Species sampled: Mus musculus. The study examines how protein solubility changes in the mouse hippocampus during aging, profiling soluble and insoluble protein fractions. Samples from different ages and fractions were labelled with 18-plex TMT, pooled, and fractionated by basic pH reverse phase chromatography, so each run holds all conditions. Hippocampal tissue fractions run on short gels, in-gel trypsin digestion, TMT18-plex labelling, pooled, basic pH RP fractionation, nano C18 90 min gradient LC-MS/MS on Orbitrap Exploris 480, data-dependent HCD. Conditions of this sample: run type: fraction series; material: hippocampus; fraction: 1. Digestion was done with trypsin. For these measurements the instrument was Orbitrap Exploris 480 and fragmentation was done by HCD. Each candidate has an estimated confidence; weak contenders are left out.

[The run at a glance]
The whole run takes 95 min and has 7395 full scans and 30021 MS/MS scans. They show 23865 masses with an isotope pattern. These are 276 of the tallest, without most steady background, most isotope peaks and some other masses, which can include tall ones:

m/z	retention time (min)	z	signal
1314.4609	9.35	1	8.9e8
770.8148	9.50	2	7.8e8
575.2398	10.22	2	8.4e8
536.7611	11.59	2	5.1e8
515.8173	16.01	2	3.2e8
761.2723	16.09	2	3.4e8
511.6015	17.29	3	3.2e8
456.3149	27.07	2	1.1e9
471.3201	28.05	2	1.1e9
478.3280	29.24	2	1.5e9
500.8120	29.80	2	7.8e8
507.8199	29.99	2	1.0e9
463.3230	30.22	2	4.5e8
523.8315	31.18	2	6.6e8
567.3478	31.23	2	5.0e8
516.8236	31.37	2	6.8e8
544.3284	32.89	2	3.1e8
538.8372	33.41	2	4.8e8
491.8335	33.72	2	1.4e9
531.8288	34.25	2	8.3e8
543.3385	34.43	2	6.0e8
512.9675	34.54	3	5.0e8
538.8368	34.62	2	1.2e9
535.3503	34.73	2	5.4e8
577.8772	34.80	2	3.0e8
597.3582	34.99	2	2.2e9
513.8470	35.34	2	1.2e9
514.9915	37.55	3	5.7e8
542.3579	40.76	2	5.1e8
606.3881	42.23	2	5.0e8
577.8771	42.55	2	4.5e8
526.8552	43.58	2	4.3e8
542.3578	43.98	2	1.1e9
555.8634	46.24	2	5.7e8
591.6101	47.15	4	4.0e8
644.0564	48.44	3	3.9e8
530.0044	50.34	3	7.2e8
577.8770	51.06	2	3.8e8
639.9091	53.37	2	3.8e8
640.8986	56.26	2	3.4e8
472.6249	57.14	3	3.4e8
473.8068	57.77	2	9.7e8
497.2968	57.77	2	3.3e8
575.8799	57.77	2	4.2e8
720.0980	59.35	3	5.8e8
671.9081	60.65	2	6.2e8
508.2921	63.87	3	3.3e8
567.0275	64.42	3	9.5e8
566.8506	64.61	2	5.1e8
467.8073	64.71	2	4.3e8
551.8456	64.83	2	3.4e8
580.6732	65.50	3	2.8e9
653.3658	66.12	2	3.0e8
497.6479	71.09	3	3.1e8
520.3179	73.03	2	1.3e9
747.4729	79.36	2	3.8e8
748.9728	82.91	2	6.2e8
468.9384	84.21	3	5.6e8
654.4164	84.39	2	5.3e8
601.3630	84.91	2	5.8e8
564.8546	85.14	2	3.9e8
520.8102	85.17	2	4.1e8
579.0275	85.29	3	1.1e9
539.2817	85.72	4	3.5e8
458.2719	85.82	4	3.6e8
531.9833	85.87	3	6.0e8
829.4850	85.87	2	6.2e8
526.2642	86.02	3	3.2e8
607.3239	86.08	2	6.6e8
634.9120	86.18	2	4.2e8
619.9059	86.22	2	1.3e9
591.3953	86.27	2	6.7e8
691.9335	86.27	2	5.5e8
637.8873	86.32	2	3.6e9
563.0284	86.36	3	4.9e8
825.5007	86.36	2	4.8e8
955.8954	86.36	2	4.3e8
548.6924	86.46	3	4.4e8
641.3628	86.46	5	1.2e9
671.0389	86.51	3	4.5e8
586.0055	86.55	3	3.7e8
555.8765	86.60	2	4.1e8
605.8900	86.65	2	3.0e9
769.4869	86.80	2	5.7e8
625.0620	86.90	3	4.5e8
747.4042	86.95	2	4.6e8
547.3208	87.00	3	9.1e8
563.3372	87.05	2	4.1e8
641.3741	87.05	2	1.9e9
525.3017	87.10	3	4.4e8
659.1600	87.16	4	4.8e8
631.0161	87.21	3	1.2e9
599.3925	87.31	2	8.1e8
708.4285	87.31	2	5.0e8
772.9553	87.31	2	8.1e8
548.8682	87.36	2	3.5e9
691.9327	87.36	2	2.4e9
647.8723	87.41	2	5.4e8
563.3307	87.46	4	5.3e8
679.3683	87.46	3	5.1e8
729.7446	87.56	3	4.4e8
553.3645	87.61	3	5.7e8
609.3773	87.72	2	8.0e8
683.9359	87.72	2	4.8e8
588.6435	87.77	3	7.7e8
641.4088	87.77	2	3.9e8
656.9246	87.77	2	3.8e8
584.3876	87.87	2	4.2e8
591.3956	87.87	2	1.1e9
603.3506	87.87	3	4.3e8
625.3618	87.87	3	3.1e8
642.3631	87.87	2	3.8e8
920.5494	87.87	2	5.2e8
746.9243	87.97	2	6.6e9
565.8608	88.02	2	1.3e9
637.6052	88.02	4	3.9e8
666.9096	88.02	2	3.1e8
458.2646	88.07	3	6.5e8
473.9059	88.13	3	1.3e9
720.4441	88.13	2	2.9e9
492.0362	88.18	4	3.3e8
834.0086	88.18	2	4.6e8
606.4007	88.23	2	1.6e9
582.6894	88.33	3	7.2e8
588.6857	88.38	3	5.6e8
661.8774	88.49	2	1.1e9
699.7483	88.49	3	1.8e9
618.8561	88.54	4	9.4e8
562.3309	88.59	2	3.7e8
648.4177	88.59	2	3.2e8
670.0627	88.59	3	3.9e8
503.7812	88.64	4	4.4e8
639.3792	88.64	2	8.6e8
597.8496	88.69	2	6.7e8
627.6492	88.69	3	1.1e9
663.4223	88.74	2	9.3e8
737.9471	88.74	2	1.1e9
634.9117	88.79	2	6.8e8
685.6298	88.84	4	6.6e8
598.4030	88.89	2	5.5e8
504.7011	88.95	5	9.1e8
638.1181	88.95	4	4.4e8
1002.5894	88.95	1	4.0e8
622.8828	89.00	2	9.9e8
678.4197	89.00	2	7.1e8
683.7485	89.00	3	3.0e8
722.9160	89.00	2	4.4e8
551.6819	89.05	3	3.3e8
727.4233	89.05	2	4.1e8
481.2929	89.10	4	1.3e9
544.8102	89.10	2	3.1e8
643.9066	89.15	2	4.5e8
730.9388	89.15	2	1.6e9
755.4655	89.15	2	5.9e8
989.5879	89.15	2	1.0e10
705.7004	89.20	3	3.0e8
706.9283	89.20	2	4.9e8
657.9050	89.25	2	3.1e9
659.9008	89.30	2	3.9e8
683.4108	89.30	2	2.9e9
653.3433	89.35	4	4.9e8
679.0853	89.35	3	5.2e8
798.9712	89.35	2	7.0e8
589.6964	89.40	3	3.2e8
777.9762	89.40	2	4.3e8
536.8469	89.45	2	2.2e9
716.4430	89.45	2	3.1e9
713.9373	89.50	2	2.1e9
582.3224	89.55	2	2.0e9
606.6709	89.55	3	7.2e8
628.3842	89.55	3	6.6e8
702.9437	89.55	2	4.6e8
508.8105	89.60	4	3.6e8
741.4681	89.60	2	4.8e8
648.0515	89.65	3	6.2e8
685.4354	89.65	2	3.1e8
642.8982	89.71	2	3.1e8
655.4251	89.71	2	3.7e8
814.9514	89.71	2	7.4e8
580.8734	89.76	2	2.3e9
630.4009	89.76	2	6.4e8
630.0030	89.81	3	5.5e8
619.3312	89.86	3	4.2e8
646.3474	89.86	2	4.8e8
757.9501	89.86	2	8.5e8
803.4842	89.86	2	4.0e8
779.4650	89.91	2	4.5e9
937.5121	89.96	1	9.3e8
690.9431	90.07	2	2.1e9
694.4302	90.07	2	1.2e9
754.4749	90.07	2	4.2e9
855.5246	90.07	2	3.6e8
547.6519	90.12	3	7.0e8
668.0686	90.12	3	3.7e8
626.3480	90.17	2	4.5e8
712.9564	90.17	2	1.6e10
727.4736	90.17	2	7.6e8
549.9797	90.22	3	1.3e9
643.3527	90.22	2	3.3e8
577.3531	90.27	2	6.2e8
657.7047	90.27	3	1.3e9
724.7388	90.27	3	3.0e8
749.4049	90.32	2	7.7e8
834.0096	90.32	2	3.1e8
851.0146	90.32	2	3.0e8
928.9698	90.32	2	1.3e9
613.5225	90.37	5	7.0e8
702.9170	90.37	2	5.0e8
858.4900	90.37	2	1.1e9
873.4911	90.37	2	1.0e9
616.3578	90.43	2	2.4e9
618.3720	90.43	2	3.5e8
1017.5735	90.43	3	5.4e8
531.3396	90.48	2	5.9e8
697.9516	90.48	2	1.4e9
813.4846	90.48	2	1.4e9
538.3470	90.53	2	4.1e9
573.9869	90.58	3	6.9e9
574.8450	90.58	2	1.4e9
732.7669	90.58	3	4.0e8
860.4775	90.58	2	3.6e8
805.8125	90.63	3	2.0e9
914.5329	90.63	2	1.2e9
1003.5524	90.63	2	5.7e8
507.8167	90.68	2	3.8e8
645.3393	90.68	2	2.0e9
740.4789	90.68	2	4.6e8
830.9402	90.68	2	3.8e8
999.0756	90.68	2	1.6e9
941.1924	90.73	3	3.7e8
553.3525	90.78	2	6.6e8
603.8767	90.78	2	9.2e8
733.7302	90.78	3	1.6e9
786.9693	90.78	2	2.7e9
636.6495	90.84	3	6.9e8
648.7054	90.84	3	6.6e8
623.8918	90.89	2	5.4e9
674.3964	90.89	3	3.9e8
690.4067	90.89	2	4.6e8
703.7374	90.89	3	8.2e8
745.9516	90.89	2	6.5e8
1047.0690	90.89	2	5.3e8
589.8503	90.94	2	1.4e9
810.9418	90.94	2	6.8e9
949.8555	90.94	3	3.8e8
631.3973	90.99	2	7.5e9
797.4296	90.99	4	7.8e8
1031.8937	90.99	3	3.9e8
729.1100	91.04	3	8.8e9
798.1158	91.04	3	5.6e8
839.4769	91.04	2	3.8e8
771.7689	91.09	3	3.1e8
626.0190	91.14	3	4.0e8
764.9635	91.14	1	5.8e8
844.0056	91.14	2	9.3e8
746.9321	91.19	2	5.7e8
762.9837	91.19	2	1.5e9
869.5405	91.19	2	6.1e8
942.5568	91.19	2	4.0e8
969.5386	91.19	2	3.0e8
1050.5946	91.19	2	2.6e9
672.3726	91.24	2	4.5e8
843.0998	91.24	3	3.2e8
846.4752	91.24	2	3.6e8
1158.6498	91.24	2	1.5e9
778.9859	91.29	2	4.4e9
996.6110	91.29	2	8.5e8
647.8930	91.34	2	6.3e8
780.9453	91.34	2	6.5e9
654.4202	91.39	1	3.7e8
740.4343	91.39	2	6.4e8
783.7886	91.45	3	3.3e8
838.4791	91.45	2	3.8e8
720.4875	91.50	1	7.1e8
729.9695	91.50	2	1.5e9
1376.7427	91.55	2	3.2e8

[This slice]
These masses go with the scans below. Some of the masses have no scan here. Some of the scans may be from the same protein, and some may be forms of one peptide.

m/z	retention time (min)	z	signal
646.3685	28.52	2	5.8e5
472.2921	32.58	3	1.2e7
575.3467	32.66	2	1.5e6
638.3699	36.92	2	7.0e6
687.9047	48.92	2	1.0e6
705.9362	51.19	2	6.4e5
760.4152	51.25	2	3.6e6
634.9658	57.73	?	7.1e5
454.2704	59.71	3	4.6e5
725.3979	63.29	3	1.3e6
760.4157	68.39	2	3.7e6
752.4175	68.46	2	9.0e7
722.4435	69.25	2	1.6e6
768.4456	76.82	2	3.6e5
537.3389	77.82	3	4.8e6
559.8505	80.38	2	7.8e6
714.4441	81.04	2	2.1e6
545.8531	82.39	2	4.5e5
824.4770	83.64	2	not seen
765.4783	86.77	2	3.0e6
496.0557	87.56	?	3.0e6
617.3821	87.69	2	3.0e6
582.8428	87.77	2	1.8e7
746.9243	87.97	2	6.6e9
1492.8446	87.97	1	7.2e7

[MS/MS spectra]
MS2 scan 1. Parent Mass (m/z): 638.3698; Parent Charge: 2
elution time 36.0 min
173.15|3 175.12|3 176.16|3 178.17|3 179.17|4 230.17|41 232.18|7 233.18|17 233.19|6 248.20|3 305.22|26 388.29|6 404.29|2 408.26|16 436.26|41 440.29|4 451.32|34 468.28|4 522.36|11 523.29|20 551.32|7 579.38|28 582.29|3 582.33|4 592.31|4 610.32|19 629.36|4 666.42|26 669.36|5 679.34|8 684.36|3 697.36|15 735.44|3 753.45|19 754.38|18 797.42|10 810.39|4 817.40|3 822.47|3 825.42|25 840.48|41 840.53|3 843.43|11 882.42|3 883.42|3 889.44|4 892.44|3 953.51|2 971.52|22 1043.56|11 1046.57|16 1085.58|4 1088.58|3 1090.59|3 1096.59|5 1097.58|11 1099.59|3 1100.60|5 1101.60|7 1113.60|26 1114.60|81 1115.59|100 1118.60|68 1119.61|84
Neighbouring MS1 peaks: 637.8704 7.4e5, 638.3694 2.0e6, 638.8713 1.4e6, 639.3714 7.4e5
Possible identities:
- [TMTpro]-MSSSGAK[TMTpro] [99%]
Fragment annotation: 305.22 tag ion | 408.26 a1 | 436.26 b1 | 451.32 y1 | 522.36 y2 | 523.29 b2 | 579.38 y3 | 582.33 a3 | 592.31 b3-H2O | 610.32 b3 | 629.36 parent-H2O^2+ | 666.42 y4 | 669.36 a4 | 679.34 b4-H2O | 697.36 b4 | 735.44 y5-H2O | 753.45 y5 | 754.38 b5 | 797.42 a6 | 822.47 y6-H2O | 825.42 b6 | 840.48 y6

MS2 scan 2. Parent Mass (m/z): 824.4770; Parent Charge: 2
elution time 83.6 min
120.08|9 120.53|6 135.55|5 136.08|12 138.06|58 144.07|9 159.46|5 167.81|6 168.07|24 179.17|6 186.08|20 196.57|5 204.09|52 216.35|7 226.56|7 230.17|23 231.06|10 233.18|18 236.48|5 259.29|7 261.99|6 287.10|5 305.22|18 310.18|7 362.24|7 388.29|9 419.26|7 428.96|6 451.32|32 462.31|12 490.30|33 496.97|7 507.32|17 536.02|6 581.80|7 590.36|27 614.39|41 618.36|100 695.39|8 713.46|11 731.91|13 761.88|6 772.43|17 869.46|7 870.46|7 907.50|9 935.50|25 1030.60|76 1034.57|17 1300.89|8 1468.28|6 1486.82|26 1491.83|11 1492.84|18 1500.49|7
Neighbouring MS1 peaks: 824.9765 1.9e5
Possible identities:
- [TMTpro]-GGAQPGYVYK[TMTpro] [99%]
Fragment annotation: 136.08 imm Y | 305.22 tag ion | 362.24 b1 | 419.26 b2 | 451.32 y1 | 462.31 a3 | 490.30 b3 | 590.36 a4 | 614.39 y2 | 618.36 b4 | 713.46 y3 | 772.43 b6 | 907.50 a7 | 935.50 b7 | 1030.60 y6 | 1034.57 b8

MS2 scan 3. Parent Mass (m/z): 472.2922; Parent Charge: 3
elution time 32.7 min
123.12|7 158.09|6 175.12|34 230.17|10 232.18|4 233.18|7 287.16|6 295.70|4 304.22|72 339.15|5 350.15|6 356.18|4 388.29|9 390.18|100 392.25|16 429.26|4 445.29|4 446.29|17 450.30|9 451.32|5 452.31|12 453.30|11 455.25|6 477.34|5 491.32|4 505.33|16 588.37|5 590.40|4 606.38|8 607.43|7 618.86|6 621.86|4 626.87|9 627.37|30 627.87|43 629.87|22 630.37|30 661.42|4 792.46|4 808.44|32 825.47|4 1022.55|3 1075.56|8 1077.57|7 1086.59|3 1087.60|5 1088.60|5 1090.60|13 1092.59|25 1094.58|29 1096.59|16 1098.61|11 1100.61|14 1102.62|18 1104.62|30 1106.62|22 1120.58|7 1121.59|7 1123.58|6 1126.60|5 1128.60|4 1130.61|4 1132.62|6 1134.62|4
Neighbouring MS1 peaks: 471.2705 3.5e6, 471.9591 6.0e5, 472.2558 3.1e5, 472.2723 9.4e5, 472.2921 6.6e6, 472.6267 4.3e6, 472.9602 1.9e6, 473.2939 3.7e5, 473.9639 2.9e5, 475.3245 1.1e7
Possible identities:
- [TMTpro]-SLTSDK[TMTpro]R [55%]
- anything else [45%]
Fragment annotation: 158.09 y1-NH3 | 175.12 y1 | 295.70 y2-NH3^2+ | 304.22 y2^2+ | 392.25 b1 | 477.34 a2 | 505.33 b2 | 588.37 b3-H2O | 590.40 y2-NH3 | 606.38 b3 | 607.43 y2 | 792.46 y4-NH3 | 808.44 b5

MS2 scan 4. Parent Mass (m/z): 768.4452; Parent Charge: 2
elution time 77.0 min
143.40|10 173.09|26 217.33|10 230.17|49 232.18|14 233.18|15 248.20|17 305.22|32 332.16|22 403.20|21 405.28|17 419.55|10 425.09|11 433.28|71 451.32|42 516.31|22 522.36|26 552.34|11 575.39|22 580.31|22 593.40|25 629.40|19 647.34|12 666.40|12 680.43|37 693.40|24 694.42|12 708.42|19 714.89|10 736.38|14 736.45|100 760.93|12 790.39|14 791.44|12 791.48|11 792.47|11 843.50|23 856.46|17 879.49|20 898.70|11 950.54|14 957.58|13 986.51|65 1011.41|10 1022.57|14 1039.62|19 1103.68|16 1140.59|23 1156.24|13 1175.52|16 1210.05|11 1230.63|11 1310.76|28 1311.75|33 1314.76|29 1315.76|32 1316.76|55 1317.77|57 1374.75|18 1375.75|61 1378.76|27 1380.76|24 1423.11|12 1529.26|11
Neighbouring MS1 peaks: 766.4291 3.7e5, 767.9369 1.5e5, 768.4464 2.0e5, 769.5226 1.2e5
Possible identities:
- [TMTpro]-QM[Oxidation]IYSAAK[TMTpro] [99%]
Fragment annotation: 305.22 tag ion | 405.28 a1 | 433.28 b1 | 451.32 y1 | 516.31 b2-CH4SO | 522.36 y2 | 575.39 y3-H2O | 580.31 b2 | 593.40 y3 | 629.40 b3-CH4SO | 680.43 y4 | 693.40 b3 | 736.45 parent-CH4SO^2+ | 792.47 b4-CH4SO | 843.50 y5 | 856.46 b4 | 879.49 b5-CH4SO | 950.54 b6-CH4SO | 1039.62 y7-CH4SO

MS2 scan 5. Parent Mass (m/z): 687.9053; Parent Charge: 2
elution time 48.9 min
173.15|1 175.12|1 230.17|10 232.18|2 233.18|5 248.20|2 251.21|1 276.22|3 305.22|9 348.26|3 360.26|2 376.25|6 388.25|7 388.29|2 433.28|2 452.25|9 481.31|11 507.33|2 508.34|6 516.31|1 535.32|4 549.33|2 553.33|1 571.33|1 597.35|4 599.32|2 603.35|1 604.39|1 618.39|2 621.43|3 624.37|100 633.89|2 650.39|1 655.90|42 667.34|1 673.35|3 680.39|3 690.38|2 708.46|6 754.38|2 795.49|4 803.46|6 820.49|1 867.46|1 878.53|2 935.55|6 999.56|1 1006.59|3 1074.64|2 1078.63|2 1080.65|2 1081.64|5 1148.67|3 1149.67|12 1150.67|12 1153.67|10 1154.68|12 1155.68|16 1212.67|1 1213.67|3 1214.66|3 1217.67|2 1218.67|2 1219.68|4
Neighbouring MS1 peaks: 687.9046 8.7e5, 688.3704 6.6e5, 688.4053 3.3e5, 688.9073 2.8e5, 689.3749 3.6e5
Possible identities:
- [TMTpro]-AGM[Oxidation]SSLK[TMTpro]G [90%]
Fragment annotation: 305.22 tag ion | 348.26 a1 | 376.25 b1 | 433.28 b2 | 508.34 y2 | 516.31 b3-CH4SO | 603.35 b4-CH4SO | 621.43 y3 | 650.39 b7^2+ | 655.90 parent-CH4SO^2+ | 667.34 b4 | 690.38 b5-CH4SO | 708.46 y4 | 754.38 b5 | 795.49 y5 | 803.46 b6-CH4SO | 867.46 b6 | 878.53 y6-CH4SO | 935.55 y7-CH4SO | 999.56 y7

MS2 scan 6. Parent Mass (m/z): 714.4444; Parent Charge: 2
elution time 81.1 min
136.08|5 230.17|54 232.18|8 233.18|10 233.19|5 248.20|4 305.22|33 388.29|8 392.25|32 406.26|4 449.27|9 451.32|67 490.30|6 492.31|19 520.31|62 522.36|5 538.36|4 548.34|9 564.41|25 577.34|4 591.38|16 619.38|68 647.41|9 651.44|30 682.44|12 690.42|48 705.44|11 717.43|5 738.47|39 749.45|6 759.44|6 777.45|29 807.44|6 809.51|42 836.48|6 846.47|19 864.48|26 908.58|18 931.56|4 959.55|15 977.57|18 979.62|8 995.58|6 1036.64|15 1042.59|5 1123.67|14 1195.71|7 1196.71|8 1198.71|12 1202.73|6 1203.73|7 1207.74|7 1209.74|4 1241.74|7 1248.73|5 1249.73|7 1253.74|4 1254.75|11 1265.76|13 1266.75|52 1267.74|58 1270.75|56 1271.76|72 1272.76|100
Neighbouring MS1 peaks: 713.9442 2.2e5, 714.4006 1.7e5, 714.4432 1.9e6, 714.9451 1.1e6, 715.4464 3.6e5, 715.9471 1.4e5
Possible identities:
- [TMTpro]-SGAVASSLK[TMTpro] [99%]
Fragment annotation: 305.22 tag ion | 392.25 b1 | 449.27 b2 | 451.32 y1 | 492.31 a3 | 520.31 b3 | 564.41 y2 | 591.38 a4 | 619.38 b4 | 651.44 y3 | 690.42 b5 | 705.44 parent-H2O^2+ | 738.47 y4 | 749.45 a6 | 759.44 b6-H2O | 777.45 b6 | 809.51 y5 | 836.48 a7 | 846.47 b7-H2O | 864.48 b7 | 908.58 y6 | 959.55 b8-H2O | 977.57 b8 | 979.62 y7 | 1036.64 y8

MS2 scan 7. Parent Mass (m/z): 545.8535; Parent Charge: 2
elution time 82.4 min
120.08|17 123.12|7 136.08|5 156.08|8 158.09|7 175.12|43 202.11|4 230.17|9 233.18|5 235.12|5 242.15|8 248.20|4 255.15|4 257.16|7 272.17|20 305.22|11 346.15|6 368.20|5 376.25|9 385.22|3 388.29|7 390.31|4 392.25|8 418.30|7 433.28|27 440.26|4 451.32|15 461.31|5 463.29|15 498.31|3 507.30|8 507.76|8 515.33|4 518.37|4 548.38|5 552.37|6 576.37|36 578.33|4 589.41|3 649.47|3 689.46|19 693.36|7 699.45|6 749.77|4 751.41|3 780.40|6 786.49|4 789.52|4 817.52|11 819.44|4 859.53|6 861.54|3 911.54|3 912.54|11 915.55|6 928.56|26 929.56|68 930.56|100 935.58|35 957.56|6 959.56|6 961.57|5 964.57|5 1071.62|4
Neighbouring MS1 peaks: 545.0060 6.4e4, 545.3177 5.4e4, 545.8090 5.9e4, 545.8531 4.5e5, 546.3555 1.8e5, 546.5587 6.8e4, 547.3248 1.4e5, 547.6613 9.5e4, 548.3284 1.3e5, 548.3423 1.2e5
Possible identities:
- [TMTpro]-SAILQVR [98%]
Fragment annotation: 158.09 y1-NH3 | 175.12 y1 | 257.16 y2-NH3 | 305.22 tag ion | 385.22 y3-NH3 | 392.25 b1 | 463.29 b2 | 498.31 y4-NH3 | 515.33 y4 | 548.38 a3 | 576.37 b3 | 689.46 b4 | 699.45 y6 | 789.52 a5 | 817.52 b5

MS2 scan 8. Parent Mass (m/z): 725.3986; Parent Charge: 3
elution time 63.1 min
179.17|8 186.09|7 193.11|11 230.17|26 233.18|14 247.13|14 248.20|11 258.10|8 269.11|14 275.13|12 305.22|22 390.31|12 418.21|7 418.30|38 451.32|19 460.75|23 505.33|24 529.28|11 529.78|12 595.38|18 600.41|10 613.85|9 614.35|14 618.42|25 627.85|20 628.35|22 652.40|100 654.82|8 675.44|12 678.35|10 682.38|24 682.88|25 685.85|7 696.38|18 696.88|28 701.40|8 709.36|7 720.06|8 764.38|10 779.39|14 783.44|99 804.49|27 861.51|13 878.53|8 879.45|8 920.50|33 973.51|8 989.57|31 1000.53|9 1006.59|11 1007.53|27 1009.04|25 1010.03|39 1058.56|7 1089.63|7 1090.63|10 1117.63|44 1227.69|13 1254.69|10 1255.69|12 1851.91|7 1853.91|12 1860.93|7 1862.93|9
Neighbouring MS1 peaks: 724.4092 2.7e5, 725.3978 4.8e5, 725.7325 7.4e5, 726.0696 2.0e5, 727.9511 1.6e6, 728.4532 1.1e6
Possible identities:
- [TMTpro]-LSIGEGQQHHMGGSK[TMTpro] [99%]
Fragment annotation: 186.09 internal GQ | 247.13 internal HH-CO | 269.11 internal HM | 275.13 internal HH | 305.22 tag ion | 390.31 a1 | 418.30 b1 | 451.32 y1 | 460.75 y6^2+ | 505.33 b2 | 529.28 y7^2+ | 529.78 y7^2+ iso1 | 595.38 y3 | 600.41 b3-H2O | 618.42 b3 | 627.85 b9^2+ | 628.35 b9^2+ iso1 | 652.40 y4 | 675.44 b4 | 685.85 y10^2+ | 696.38 b10^2+ | 696.88 b10^2+ iso1 | 783.44 y5 | 804.49 b5 | 861.51 b6 | 920.50 y6 | 989.57 b7 | 1089.63 a8 | 1117.63 b8 | 1254.69 b9 | 1255.69 b9 iso1

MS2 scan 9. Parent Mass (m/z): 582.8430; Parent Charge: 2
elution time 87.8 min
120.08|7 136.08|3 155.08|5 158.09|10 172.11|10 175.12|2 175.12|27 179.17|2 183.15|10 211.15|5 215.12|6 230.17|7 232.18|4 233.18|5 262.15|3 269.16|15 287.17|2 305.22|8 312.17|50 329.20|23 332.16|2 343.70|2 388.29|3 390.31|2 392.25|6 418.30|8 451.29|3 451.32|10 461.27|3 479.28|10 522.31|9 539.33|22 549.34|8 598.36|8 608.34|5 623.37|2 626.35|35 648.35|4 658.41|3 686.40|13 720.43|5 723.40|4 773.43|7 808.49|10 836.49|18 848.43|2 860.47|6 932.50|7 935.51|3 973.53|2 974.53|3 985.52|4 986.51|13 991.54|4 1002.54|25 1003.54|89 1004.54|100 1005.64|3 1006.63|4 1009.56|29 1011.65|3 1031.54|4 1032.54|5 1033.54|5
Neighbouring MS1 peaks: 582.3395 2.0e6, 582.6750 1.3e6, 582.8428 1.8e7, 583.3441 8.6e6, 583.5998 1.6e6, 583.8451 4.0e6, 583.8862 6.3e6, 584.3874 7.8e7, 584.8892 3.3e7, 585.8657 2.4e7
Possible identities:
- [TMTpro]-SSFPLPGR [99%]
Fragment annotation: 120.08 imm F | 158.09 y1-NH3 | 175.12 y1 | 215.12 y2-NH3 | 305.22 tag ion | 312.17 y3-NH3 | 329.20 y3 | 332.16 internal SFP | 343.70 y6^2+ | 392.25 b1 | 451.29 a2 | 461.27 b2-H2O | 479.28 b2 | 522.31 y5-NH3 | 539.33 y5 | 598.36 a3 | 608.34 b3-H2O | 626.35 b3 | 686.40 y6 | 723.40 b4 | 773.43 y7 | 808.49 a5 | 836.49 b5

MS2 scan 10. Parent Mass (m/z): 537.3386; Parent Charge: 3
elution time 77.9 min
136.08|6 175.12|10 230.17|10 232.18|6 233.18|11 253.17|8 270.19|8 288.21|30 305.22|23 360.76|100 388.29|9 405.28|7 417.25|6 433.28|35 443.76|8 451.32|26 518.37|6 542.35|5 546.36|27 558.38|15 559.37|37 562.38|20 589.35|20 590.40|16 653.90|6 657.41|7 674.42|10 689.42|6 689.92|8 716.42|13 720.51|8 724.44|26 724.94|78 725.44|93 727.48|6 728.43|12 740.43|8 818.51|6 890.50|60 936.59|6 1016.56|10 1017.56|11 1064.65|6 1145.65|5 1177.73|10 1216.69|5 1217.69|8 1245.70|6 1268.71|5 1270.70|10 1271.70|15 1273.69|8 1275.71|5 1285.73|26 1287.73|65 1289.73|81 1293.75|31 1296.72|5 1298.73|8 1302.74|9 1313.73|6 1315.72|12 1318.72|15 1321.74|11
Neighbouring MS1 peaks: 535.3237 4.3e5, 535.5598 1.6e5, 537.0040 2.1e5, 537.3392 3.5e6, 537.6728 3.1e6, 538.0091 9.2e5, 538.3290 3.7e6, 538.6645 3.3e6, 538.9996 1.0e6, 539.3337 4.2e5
Possible identities:
- [TMTpro]-QLQTDLRK[TMTpro] [99%]
Fragment annotation: 305.22 tag ion | 360.76 y3^2+ | 405.28 a1 | 433.28 b1 | 451.32 y1 | 518.37 a2 | 546.36 b2 | 590.40 y2-NH3 | 674.42 b3 | 720.51 y3 | 818.51 y4-NH3 | 890.50 b5 | 936.59 y5 | 1064.65 y6 | 1177.73 y7

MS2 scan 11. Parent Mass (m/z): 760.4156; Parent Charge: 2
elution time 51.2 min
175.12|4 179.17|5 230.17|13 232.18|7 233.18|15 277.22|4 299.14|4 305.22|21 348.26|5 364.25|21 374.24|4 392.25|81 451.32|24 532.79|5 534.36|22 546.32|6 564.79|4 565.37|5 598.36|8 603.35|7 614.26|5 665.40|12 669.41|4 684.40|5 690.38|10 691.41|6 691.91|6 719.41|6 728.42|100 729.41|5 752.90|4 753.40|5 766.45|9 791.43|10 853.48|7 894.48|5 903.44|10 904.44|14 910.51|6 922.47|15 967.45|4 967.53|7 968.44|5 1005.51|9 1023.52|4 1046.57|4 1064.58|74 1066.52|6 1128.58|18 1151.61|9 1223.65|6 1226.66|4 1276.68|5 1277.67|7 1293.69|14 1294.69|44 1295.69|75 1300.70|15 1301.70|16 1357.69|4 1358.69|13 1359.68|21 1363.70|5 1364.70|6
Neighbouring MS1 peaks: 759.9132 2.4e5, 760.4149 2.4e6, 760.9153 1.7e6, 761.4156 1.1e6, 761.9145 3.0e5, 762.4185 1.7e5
Possible identities:
- [TMTpro]-SPGGSTMM[Oxidation]K[TMTpro] [99%]
Fragment annotation: 299.14 internal PGGS | 305.22 tag ion | 364.25 a1 | 392.25 b1 | 451.32 y1 | 532.79 y8-CH4SO^2+ | 534.36 y2-CH4SO | 546.32 b3 | 564.79 y8^2+ | 598.36 y2 | 603.35 b4 | 665.40 y3-CH4SO | 690.38 b5 | 728.42 parent-CH4SO^2+ | 729.41 y3 | 766.45 y4-CH4SO | 791.43 b6 | 853.48 y5-CH4SO | 894.48 a7 | 910.51 y6-CH4SO | 922.47 b7 | 967.53 y7-CH4SO | 1005.51 b8-CH4SO | 1064.58 y8-CH4SO | 1128.58 y8

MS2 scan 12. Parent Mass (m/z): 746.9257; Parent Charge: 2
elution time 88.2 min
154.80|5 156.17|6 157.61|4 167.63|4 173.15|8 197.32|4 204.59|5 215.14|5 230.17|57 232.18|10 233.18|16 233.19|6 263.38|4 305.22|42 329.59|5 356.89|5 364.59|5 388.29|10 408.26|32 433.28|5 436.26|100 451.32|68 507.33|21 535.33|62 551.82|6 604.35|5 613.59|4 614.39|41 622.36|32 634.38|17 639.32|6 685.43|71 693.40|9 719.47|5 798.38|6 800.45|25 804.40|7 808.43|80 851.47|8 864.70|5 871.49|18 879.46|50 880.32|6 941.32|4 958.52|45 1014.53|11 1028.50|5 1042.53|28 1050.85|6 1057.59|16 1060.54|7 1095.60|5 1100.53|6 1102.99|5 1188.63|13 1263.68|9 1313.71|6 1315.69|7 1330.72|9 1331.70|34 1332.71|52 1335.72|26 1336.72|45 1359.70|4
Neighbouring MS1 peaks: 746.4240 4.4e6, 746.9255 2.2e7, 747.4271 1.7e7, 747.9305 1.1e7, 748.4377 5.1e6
Possible identities:
- [TMTpro]-MVSADAYK[TMTpro] [99%]
Fragment annotation: 305.22 tag ion | 408.26 a1 | 436.26 b1 | 451.32 y1 | 507.33 a2 | 535.33 b2 | 604.35 b3-H2O | 614.39 y2 | 622.36 b3 | 685.43 y3 | 693.40 b4 | 800.45 y4 | 808.43 b5 | 851.47 a6 | 871.49 y5 | 879.46 b6 | 958.52 y6 | 1014.53 a7 | 1042.53 b7 | 1057.59 y7

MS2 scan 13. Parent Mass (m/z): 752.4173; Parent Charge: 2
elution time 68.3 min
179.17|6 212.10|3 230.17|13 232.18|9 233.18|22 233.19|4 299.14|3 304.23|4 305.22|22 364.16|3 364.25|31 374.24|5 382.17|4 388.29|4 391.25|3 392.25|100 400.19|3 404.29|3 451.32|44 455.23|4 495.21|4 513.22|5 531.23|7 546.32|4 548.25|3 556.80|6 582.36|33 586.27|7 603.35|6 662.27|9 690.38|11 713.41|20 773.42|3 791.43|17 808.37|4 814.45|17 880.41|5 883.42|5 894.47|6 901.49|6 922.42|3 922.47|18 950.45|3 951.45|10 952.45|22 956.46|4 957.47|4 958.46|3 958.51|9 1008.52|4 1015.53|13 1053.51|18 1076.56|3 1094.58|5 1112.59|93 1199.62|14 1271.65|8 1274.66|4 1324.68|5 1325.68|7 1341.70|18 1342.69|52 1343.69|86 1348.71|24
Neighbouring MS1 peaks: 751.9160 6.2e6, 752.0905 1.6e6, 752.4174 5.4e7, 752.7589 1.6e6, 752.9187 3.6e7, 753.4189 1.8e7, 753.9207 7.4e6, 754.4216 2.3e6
Against scan 11, the neutral mass is about 16.00 Da lighter. Shared peaks include that scan's b1, b3, b4, b5, b6, b7 and y1. Moved by the same mass, divided by the ion's charge: scan 11's y2 to 582.36, y3 to 713.41, y8 to 1112.59, y8^2+ to 556.80.
Possible identities:
- [TMTpro]-SPGGSTMMK[TMTpro] [99%]
Fragment annotation: 212.10 internal PGG | 299.14 internal PGGS | 305.22 tag ion | 364.25 a1 | 392.25 b1 | 400.19 internal PGGST | 451.32 y1 | 531.23 internal PGGSTM | 546.32 b3 | 556.80 y8^2+ | 582.36 y2 | 603.35 b4 | 690.38 b5 | 713.41 y3 | 773.42 b6-H2O | 791.43 b6 | 814.45 y4 | 894.47 a7 | 901.49 y5 | 922.47 b7 | 958.51 y6 | 1015.53 y7 | 1053.51 b8 | 1094.58 y8-H2O | 1112.59 y8

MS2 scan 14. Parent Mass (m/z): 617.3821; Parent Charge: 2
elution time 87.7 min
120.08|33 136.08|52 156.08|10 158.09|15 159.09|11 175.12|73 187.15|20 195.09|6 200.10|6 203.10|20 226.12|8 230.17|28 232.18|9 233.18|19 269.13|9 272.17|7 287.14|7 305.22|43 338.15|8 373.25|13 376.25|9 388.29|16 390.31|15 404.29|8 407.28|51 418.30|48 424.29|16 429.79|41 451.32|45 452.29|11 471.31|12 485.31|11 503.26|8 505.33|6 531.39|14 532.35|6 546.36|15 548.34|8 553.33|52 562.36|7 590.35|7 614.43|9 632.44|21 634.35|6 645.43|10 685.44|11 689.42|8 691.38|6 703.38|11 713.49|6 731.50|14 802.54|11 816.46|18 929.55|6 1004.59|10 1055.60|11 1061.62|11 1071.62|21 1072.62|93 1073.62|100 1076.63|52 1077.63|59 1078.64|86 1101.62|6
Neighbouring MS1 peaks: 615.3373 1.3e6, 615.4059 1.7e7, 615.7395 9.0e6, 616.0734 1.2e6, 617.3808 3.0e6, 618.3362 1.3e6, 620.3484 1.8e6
Possible identities:
- [TMTpro]-LITVAQER [99%]
Fragment annotation: 158.09 y1-NH3 | 175.12 y1 | 287.14 y2-NH3 | 305.22 tag ion | 390.31 a1 | 418.30 b1 | 503.26 y4 | 531.39 b2 | 614.43 b3-H2O | 632.44 b3 | 703.38 y6 | 713.49 b4-H2O | 731.50 b4 | 802.54 b5 | 816.46 y7

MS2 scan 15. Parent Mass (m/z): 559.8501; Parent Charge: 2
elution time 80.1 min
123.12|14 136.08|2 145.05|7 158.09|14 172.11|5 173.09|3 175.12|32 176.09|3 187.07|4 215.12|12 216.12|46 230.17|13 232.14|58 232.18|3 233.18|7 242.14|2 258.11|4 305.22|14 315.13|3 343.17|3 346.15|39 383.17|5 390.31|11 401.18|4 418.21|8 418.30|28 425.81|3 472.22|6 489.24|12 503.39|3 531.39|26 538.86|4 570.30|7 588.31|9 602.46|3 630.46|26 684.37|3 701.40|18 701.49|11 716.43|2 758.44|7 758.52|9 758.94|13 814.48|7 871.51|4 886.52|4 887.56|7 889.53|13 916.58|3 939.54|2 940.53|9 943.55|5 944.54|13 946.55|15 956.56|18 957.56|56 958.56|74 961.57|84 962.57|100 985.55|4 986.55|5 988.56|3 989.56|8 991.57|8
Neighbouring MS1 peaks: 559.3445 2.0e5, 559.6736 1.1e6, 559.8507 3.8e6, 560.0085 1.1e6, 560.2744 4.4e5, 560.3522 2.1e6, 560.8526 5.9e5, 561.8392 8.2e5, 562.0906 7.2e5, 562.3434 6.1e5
Possible identities:
- [TMTpro]-LLVAGEGR [99%]
Fragment annotation: 158.09 y1-NH3 | 175.12 y1 | 215.12 y2-NH3 | 232.14 y2 | 258.11 internal AGE | 305.22 tag ion | 315.13 internal AGEG | 343.17 y3-H2O | 390.31 a1 | 401.18 y4-NH3 | 418.21 y4 | 418.30 b1 | 472.22 y5-NH3 | 489.24 y5 | 503.39 a2 | 531.39 b2 | 570.30 y6-H2O | 588.31 y6 | 602.46 a3 | 630.46 b3 | 684.37 y7-NH3 | 701.40 y7 | 701.49 b4 | 758.52 b5 | 887.56 b6

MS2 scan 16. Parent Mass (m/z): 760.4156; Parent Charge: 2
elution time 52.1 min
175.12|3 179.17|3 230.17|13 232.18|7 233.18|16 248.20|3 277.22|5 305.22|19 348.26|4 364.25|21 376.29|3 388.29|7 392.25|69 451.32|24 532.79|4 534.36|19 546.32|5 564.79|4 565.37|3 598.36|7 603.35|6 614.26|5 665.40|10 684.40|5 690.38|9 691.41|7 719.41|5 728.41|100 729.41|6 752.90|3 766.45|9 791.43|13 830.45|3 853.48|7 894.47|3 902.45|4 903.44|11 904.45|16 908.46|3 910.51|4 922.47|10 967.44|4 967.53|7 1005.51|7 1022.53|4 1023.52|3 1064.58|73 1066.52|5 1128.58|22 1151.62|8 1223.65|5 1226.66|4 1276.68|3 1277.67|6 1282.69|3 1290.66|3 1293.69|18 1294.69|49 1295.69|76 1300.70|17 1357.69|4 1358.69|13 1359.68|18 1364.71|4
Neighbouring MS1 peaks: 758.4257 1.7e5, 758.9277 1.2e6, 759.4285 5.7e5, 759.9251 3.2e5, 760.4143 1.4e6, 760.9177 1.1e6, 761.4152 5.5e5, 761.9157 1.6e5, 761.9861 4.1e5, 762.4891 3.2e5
Same precursor as scan 11. The peaks in common include that scan's b4, b5, b6, b7, y1, y2, y8 and y8^2+.
Possible identities:
- [TMTpro]-SPGGSTMM[Oxidation]K[TMTpro] [99%]
Fragment annotation: 305.22 tag ion | 364.25 a1 | 392.25 b1 | 451.32 y1 | 532.79 y8-CH4SO^2+ | 534.36 y2-CH4SO | 546.32 b3 | 564.79 y8^2+ | 598.36 y2 | 603.35 b4 | 665.40 y3-CH4SO | 690.38 b5 | 728.41 parent-CH4SO^2+ | 766.45 y4-CH4SO | 791.43 b6 | 830.45 y4 | 853.48 y5-CH4SO | 894.47 a7 | 910.51 y6-CH4SO | 922.47 b7 | 967.53 y7-CH4SO | 1005.51 b8-CH4SO | 1064.58 y8-CH4SO | 1128.58 y8

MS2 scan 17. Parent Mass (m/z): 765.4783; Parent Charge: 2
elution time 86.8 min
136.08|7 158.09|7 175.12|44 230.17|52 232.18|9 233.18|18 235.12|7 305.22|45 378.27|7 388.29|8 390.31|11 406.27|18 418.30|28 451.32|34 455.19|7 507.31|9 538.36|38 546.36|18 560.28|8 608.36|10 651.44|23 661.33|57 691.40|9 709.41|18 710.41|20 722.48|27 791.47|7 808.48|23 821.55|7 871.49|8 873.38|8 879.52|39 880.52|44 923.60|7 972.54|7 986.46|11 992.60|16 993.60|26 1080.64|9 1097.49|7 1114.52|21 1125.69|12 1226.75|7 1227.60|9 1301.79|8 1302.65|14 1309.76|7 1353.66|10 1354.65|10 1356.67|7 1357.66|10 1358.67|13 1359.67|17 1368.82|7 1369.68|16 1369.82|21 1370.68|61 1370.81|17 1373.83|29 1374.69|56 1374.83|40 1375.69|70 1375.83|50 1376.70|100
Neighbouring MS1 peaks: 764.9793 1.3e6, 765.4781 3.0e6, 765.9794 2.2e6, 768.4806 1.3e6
Possible identities:
- [TMTpro]-TTTTVAISK[TMTpro] [99%]
Fragment annotation: 305.22 tag ion | 378.27 a1 | 406.27 b1 | 451.32 y1 | 507.31 b2 | 538.36 y2 | 608.36 b3 | 651.44 y3 | 691.40 b4-H2O | 709.41 b4 | 722.48 y4 | 808.48 b5 | 821.55 y5 | 879.52 b6 | 880.52 b6 iso1 | 992.60 b7

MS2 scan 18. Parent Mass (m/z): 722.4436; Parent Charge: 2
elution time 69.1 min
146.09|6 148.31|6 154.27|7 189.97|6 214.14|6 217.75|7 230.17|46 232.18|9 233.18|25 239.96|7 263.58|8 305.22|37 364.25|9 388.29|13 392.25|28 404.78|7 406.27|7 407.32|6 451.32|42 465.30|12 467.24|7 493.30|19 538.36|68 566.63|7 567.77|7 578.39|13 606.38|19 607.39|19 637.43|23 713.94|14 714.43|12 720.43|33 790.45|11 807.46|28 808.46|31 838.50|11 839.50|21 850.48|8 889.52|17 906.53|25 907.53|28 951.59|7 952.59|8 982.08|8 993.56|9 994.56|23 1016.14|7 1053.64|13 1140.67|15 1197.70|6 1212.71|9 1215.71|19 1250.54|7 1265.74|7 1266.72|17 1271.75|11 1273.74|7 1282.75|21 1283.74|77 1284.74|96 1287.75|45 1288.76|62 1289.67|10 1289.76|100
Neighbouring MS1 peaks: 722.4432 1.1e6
Possible identities:
- [TMTpro]-STLNSVSK[TMTpro] [99%]
Fragment annotation: 305.22 tag ion | 364.25 a1 | 392.25 b1 | 451.32 y1 | 465.30 a2 | 493.30 b2 | 538.36 y2 | 578.39 a3 | 606.38 b3 | 637.43 y3 | 720.43 b4 | 807.46 b5 | 838.50 y5 | 906.53 b6 | 907.53 b6 iso1 | 951.59 y6 | 952.59 y6 iso1 | 993.56 b7

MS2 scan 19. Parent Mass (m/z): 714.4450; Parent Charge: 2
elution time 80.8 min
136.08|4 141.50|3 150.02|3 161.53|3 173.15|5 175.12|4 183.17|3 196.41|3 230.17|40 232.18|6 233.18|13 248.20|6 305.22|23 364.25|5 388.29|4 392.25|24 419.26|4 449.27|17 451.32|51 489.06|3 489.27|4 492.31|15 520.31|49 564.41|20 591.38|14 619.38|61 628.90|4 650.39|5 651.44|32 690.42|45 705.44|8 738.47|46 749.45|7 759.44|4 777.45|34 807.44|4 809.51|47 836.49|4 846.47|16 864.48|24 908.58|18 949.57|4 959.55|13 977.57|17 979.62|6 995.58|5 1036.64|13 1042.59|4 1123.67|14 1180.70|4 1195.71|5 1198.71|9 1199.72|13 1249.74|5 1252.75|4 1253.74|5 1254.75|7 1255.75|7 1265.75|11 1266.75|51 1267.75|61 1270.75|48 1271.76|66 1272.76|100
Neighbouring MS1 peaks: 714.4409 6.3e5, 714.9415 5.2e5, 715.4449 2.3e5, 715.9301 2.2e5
Same precursor as scan 6 and at about the same time. The peaks in common include that scan's y1, y2, y3, y4, y5, y6, y7 and y8.
Possible identities:
- [TMTpro]-SGAVASSLK[TMTpro] [99%]
Fragment annotation: 305.22 tag ion | 364.25 a1 | 392.25 b1 | 449.27 b2 | 451.32 y1 | 492.31 a3 | 520.31 b3 | 564.41 y2 | 591.38 a4 | 619.38 b4 | 651.44 y3 | 690.42 b5 | 705.44 parent-H2O^2+ | 738.47 y4 | 749.45 a6 | 759.44 b6-H2O | 777.45 b6 | 809.51 y5 | 836.49 a7 | 846.47 b7-H2O | 864.48 b7 | 908.58 y6 | 949.57 a8 | 959.55 b8-H2O | 977.57 b8 | 979.62 y7 | 1036.64 y8

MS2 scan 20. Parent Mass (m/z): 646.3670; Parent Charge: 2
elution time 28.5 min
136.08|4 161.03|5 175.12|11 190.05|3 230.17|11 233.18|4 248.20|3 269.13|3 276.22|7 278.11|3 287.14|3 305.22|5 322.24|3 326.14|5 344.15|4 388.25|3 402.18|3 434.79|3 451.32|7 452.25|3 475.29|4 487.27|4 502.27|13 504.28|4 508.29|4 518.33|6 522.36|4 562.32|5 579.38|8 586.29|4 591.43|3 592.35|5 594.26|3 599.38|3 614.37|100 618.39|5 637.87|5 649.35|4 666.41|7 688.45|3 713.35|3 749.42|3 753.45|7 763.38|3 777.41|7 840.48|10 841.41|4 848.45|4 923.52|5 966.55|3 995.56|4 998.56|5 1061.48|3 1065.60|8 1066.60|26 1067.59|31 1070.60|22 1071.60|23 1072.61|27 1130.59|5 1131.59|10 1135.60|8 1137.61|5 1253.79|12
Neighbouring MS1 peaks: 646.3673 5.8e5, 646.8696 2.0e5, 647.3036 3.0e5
Against scan 1, the neutral mass is about 15.99 Da heavier. Recurring here: scan 1's y1, y2, y3, y4, y5 and y6. Moved by the same mass: that scan's b1 to 452.25, b4 to 713.35, b6 to 841.41.
Possible identities:
- [TMTpro]-M[Oxidation]SSSGAK[TMTpro] [90%]
Fragment annotation: 305.22 tag ion | 451.32 y1 | 452.25 b1 | 475.29 b2-CH4SO | 522.36 y2 | 562.32 b3-CH4SO | 579.38 y3 | 614.37 parent-CH4SO^2+ | 649.35 b4-CH4SO | 666.41 y4 | 713.35 b4 | 753.45 y5 | 777.41 b6-CH4SO | 840.48 y6 | 841.41 b6

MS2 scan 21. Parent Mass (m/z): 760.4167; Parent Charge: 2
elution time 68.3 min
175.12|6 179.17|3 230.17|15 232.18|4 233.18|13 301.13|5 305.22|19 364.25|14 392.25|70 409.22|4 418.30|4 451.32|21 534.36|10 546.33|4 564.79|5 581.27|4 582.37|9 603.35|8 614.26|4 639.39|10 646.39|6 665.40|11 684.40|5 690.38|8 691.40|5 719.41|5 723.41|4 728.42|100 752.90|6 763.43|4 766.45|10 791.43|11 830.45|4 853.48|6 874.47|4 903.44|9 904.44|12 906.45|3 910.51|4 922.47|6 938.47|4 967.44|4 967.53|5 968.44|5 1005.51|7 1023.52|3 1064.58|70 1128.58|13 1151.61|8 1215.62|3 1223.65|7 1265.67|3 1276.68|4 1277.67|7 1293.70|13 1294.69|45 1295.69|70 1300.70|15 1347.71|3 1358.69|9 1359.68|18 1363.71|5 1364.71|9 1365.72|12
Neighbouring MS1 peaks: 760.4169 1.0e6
Same precursor as scan 11, but 17 min later. A modification may sit on another residue here, which would move the fragments between the two sites. Shared peaks include that scan's b1, b3, b4, b5, b6, y1, y8 and y8^2+.
Possible identities:
- [TMTpro]-SPGGSTM[Oxidation]MK[TMTpro] [90%]
- [TMTpro]-SPGGSTMM[Oxidation]K[TMTpro] [10%]
Fragment annotation for the first candidate: 305.22 tag ion | 364.25 a1 | 392.25 b1 | 451.32 y1 | 546.33 b3 | 564.79 y8^2+ | 582.37 y2 | 603.35 b4 | 665.40 y3-CH4SO | 690.38 b5 | 728.42 parent-CH4SO^2+ | 763.43 a6 | 766.45 y4-CH4SO | 791.43 b6 | 830.45 y4 | 853.48 y5-CH4SO | 874.47 b7-CH4SO | 910.51 y6-CH4SO | 938.47 b7 | 967.53 y7-CH4SO | 1005.51 b8-CH4SO | 1064.58 y8-CH4SO | 1128.58 y8

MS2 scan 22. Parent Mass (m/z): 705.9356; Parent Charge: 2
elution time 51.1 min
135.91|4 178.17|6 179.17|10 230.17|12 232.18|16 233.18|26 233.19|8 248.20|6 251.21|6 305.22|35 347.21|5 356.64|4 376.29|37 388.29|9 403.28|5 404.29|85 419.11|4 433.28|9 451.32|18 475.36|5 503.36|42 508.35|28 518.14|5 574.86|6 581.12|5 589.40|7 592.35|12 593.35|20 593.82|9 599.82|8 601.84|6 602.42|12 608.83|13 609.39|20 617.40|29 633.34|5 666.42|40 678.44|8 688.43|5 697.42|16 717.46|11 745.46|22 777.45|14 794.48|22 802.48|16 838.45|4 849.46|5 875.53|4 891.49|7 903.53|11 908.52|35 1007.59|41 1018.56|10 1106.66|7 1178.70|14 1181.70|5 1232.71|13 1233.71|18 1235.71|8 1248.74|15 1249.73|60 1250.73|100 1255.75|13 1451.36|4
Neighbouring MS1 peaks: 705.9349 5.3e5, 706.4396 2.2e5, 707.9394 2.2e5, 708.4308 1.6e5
Possible identities:
- [TMTpro]-VVNQGTGK[TMTpro] [99%]
Fragment annotation: 305.22 tag ion | 376.29 a1 | 404.29 b1 | 451.32 y1 | 475.36 a2 | 503.36 b2 | 508.35 y2 | 589.40 a3 | 609.39 y3 | 617.40 b3 | 666.42 y4 | 697.42 parent-NH3^2+ | 717.46 a4 | 745.46 b4 | 777.45 y5-NH3 | 794.48 y5 | 802.48 b5 | 875.53 a6 | 891.49 y6-NH3 | 903.53 b6 | 908.52 y6 | 1007.59 y7

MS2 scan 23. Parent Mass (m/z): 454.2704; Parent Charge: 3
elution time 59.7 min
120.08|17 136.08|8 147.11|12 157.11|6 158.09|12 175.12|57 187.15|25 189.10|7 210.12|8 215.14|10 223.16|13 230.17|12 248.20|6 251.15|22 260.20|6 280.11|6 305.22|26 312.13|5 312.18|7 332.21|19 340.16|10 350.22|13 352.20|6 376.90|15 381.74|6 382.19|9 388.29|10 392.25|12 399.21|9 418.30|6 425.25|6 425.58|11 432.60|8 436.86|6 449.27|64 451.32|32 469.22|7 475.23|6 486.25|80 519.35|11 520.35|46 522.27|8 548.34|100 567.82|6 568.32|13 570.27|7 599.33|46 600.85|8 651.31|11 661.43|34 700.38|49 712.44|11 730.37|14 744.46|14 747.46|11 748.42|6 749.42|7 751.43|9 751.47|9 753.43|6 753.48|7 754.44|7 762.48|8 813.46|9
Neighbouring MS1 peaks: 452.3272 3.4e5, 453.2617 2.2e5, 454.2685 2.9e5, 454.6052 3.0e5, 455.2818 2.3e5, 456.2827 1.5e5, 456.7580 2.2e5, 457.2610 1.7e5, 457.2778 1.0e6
Possible identities:
- [TMTpro]-SGVLTLSSHR [99%]
Fragment annotation: 157.11 y1-H2O | 158.09 y1-NH3 | 175.12 y1 | 187.15 internal LT-CO | 215.14 internal LT | 305.22 tag ion | 312.13 internal SSH | 312.18 y2 | 382.19 y3-NH3 | 392.25 b1 | 399.21 y3 | 449.27 b2 | 469.22 y4-NH3 | 486.25 y4 | 520.35 a3 | 548.34 b3 | 599.33 y5 | 661.43 b4 | 700.38 y6 | 744.46 b5-H2O | 762.48 b5 | 813.46 y7

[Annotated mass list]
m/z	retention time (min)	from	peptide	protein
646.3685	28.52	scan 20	[TMTpro]-M[Oxidation]SSSGAK[TMTpro]	Cnp
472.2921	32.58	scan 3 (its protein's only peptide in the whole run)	[TMTpro]-SLTSDK[TMTpro]R (uncertain)	Sorcs2, if the peptide is right (rests on one peptide)
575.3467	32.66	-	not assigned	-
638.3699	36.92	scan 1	[TMTpro]-MSSSGAK[TMTpro]	Cnp
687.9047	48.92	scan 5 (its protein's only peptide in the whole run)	[TMTpro]-AGM[Oxidation]SSLK[TMTpro]G	Cct6a (rests on one peptide)
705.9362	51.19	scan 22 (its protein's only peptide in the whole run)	[TMTpro]-VVNQGTGK[TMTpro]	Zcchc17 (rests on one peptide)
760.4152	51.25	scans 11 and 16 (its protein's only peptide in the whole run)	[TMTpro]-SPGGSTMM[Oxidation]K[TMTpro]	Palm (rests on one peptide)
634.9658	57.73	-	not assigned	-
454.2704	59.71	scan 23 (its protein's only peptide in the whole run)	[TMTpro]-SGVLTLSSHR	Fat3 (rests on one peptide)
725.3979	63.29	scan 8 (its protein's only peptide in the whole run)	[TMTpro]-LSIGEGQQHHMGGSK[TMTpro]	Fgg (rests on one peptide)
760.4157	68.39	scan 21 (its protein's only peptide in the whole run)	[TMTpro]-SPGGSTM[Oxidation]MK[TMTpro] (site uncertain)	Palm (rests on one peptide)
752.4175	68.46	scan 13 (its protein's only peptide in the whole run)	[TMTpro]-SPGGSTMMK[TMTpro]	Palm (rests on one peptide)
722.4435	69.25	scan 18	[TMTpro]-STLNSVSK[TMTpro]	Pnpla8
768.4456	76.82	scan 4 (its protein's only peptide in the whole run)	[TMTpro]-QM[Oxidation]IYSAAK[TMTpro]	Prrc1 (rests on one peptide)
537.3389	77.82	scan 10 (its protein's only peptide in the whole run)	[TMTpro]-QLQTDLRK[TMTpro]	Sipa1l2 (rests on one peptide)
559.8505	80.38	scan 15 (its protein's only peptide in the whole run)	[TMTpro]-LLVAGEGR	Gpt (rests on one peptide)
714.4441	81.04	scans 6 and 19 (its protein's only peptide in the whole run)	[TMTpro]-SGAVASSLK[TMTpro]	Ttc27 (rests on one peptide)
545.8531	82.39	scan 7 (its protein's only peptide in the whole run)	[TMTpro]-SAILQVR	Nob1 (rests on one peptide)
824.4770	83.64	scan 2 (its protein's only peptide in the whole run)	[TMTpro]-GGAQPGYVYK[TMTpro]	Arhgef25 (rests on one peptide)
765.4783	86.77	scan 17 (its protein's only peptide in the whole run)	[TMTpro]-TTTTVAISK[TMTpro]	Mvd (rests on one peptide)
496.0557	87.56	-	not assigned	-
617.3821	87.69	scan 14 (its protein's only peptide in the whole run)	[TMTpro]-LITVAQER	Mon1b (rests on one peptide)
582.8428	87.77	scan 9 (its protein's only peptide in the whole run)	[TMTpro]-SSFPLPGR	Nkiras1 (rests on one peptide)
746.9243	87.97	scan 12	[TMTpro]-MVSADAYK[TMTpro]	Cnp
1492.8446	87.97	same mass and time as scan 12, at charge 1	[TMTpro]-MVSADAYK[TMTpro]	Cnp

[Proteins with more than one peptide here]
- Scans 1, 12 and 20: 2 peptides of 2',3'-cyclic-nucleotide 3'-phosphodiesterase (Cnp, P16330). These scans cover residues 21-27 and 80-87 of its 420 residues.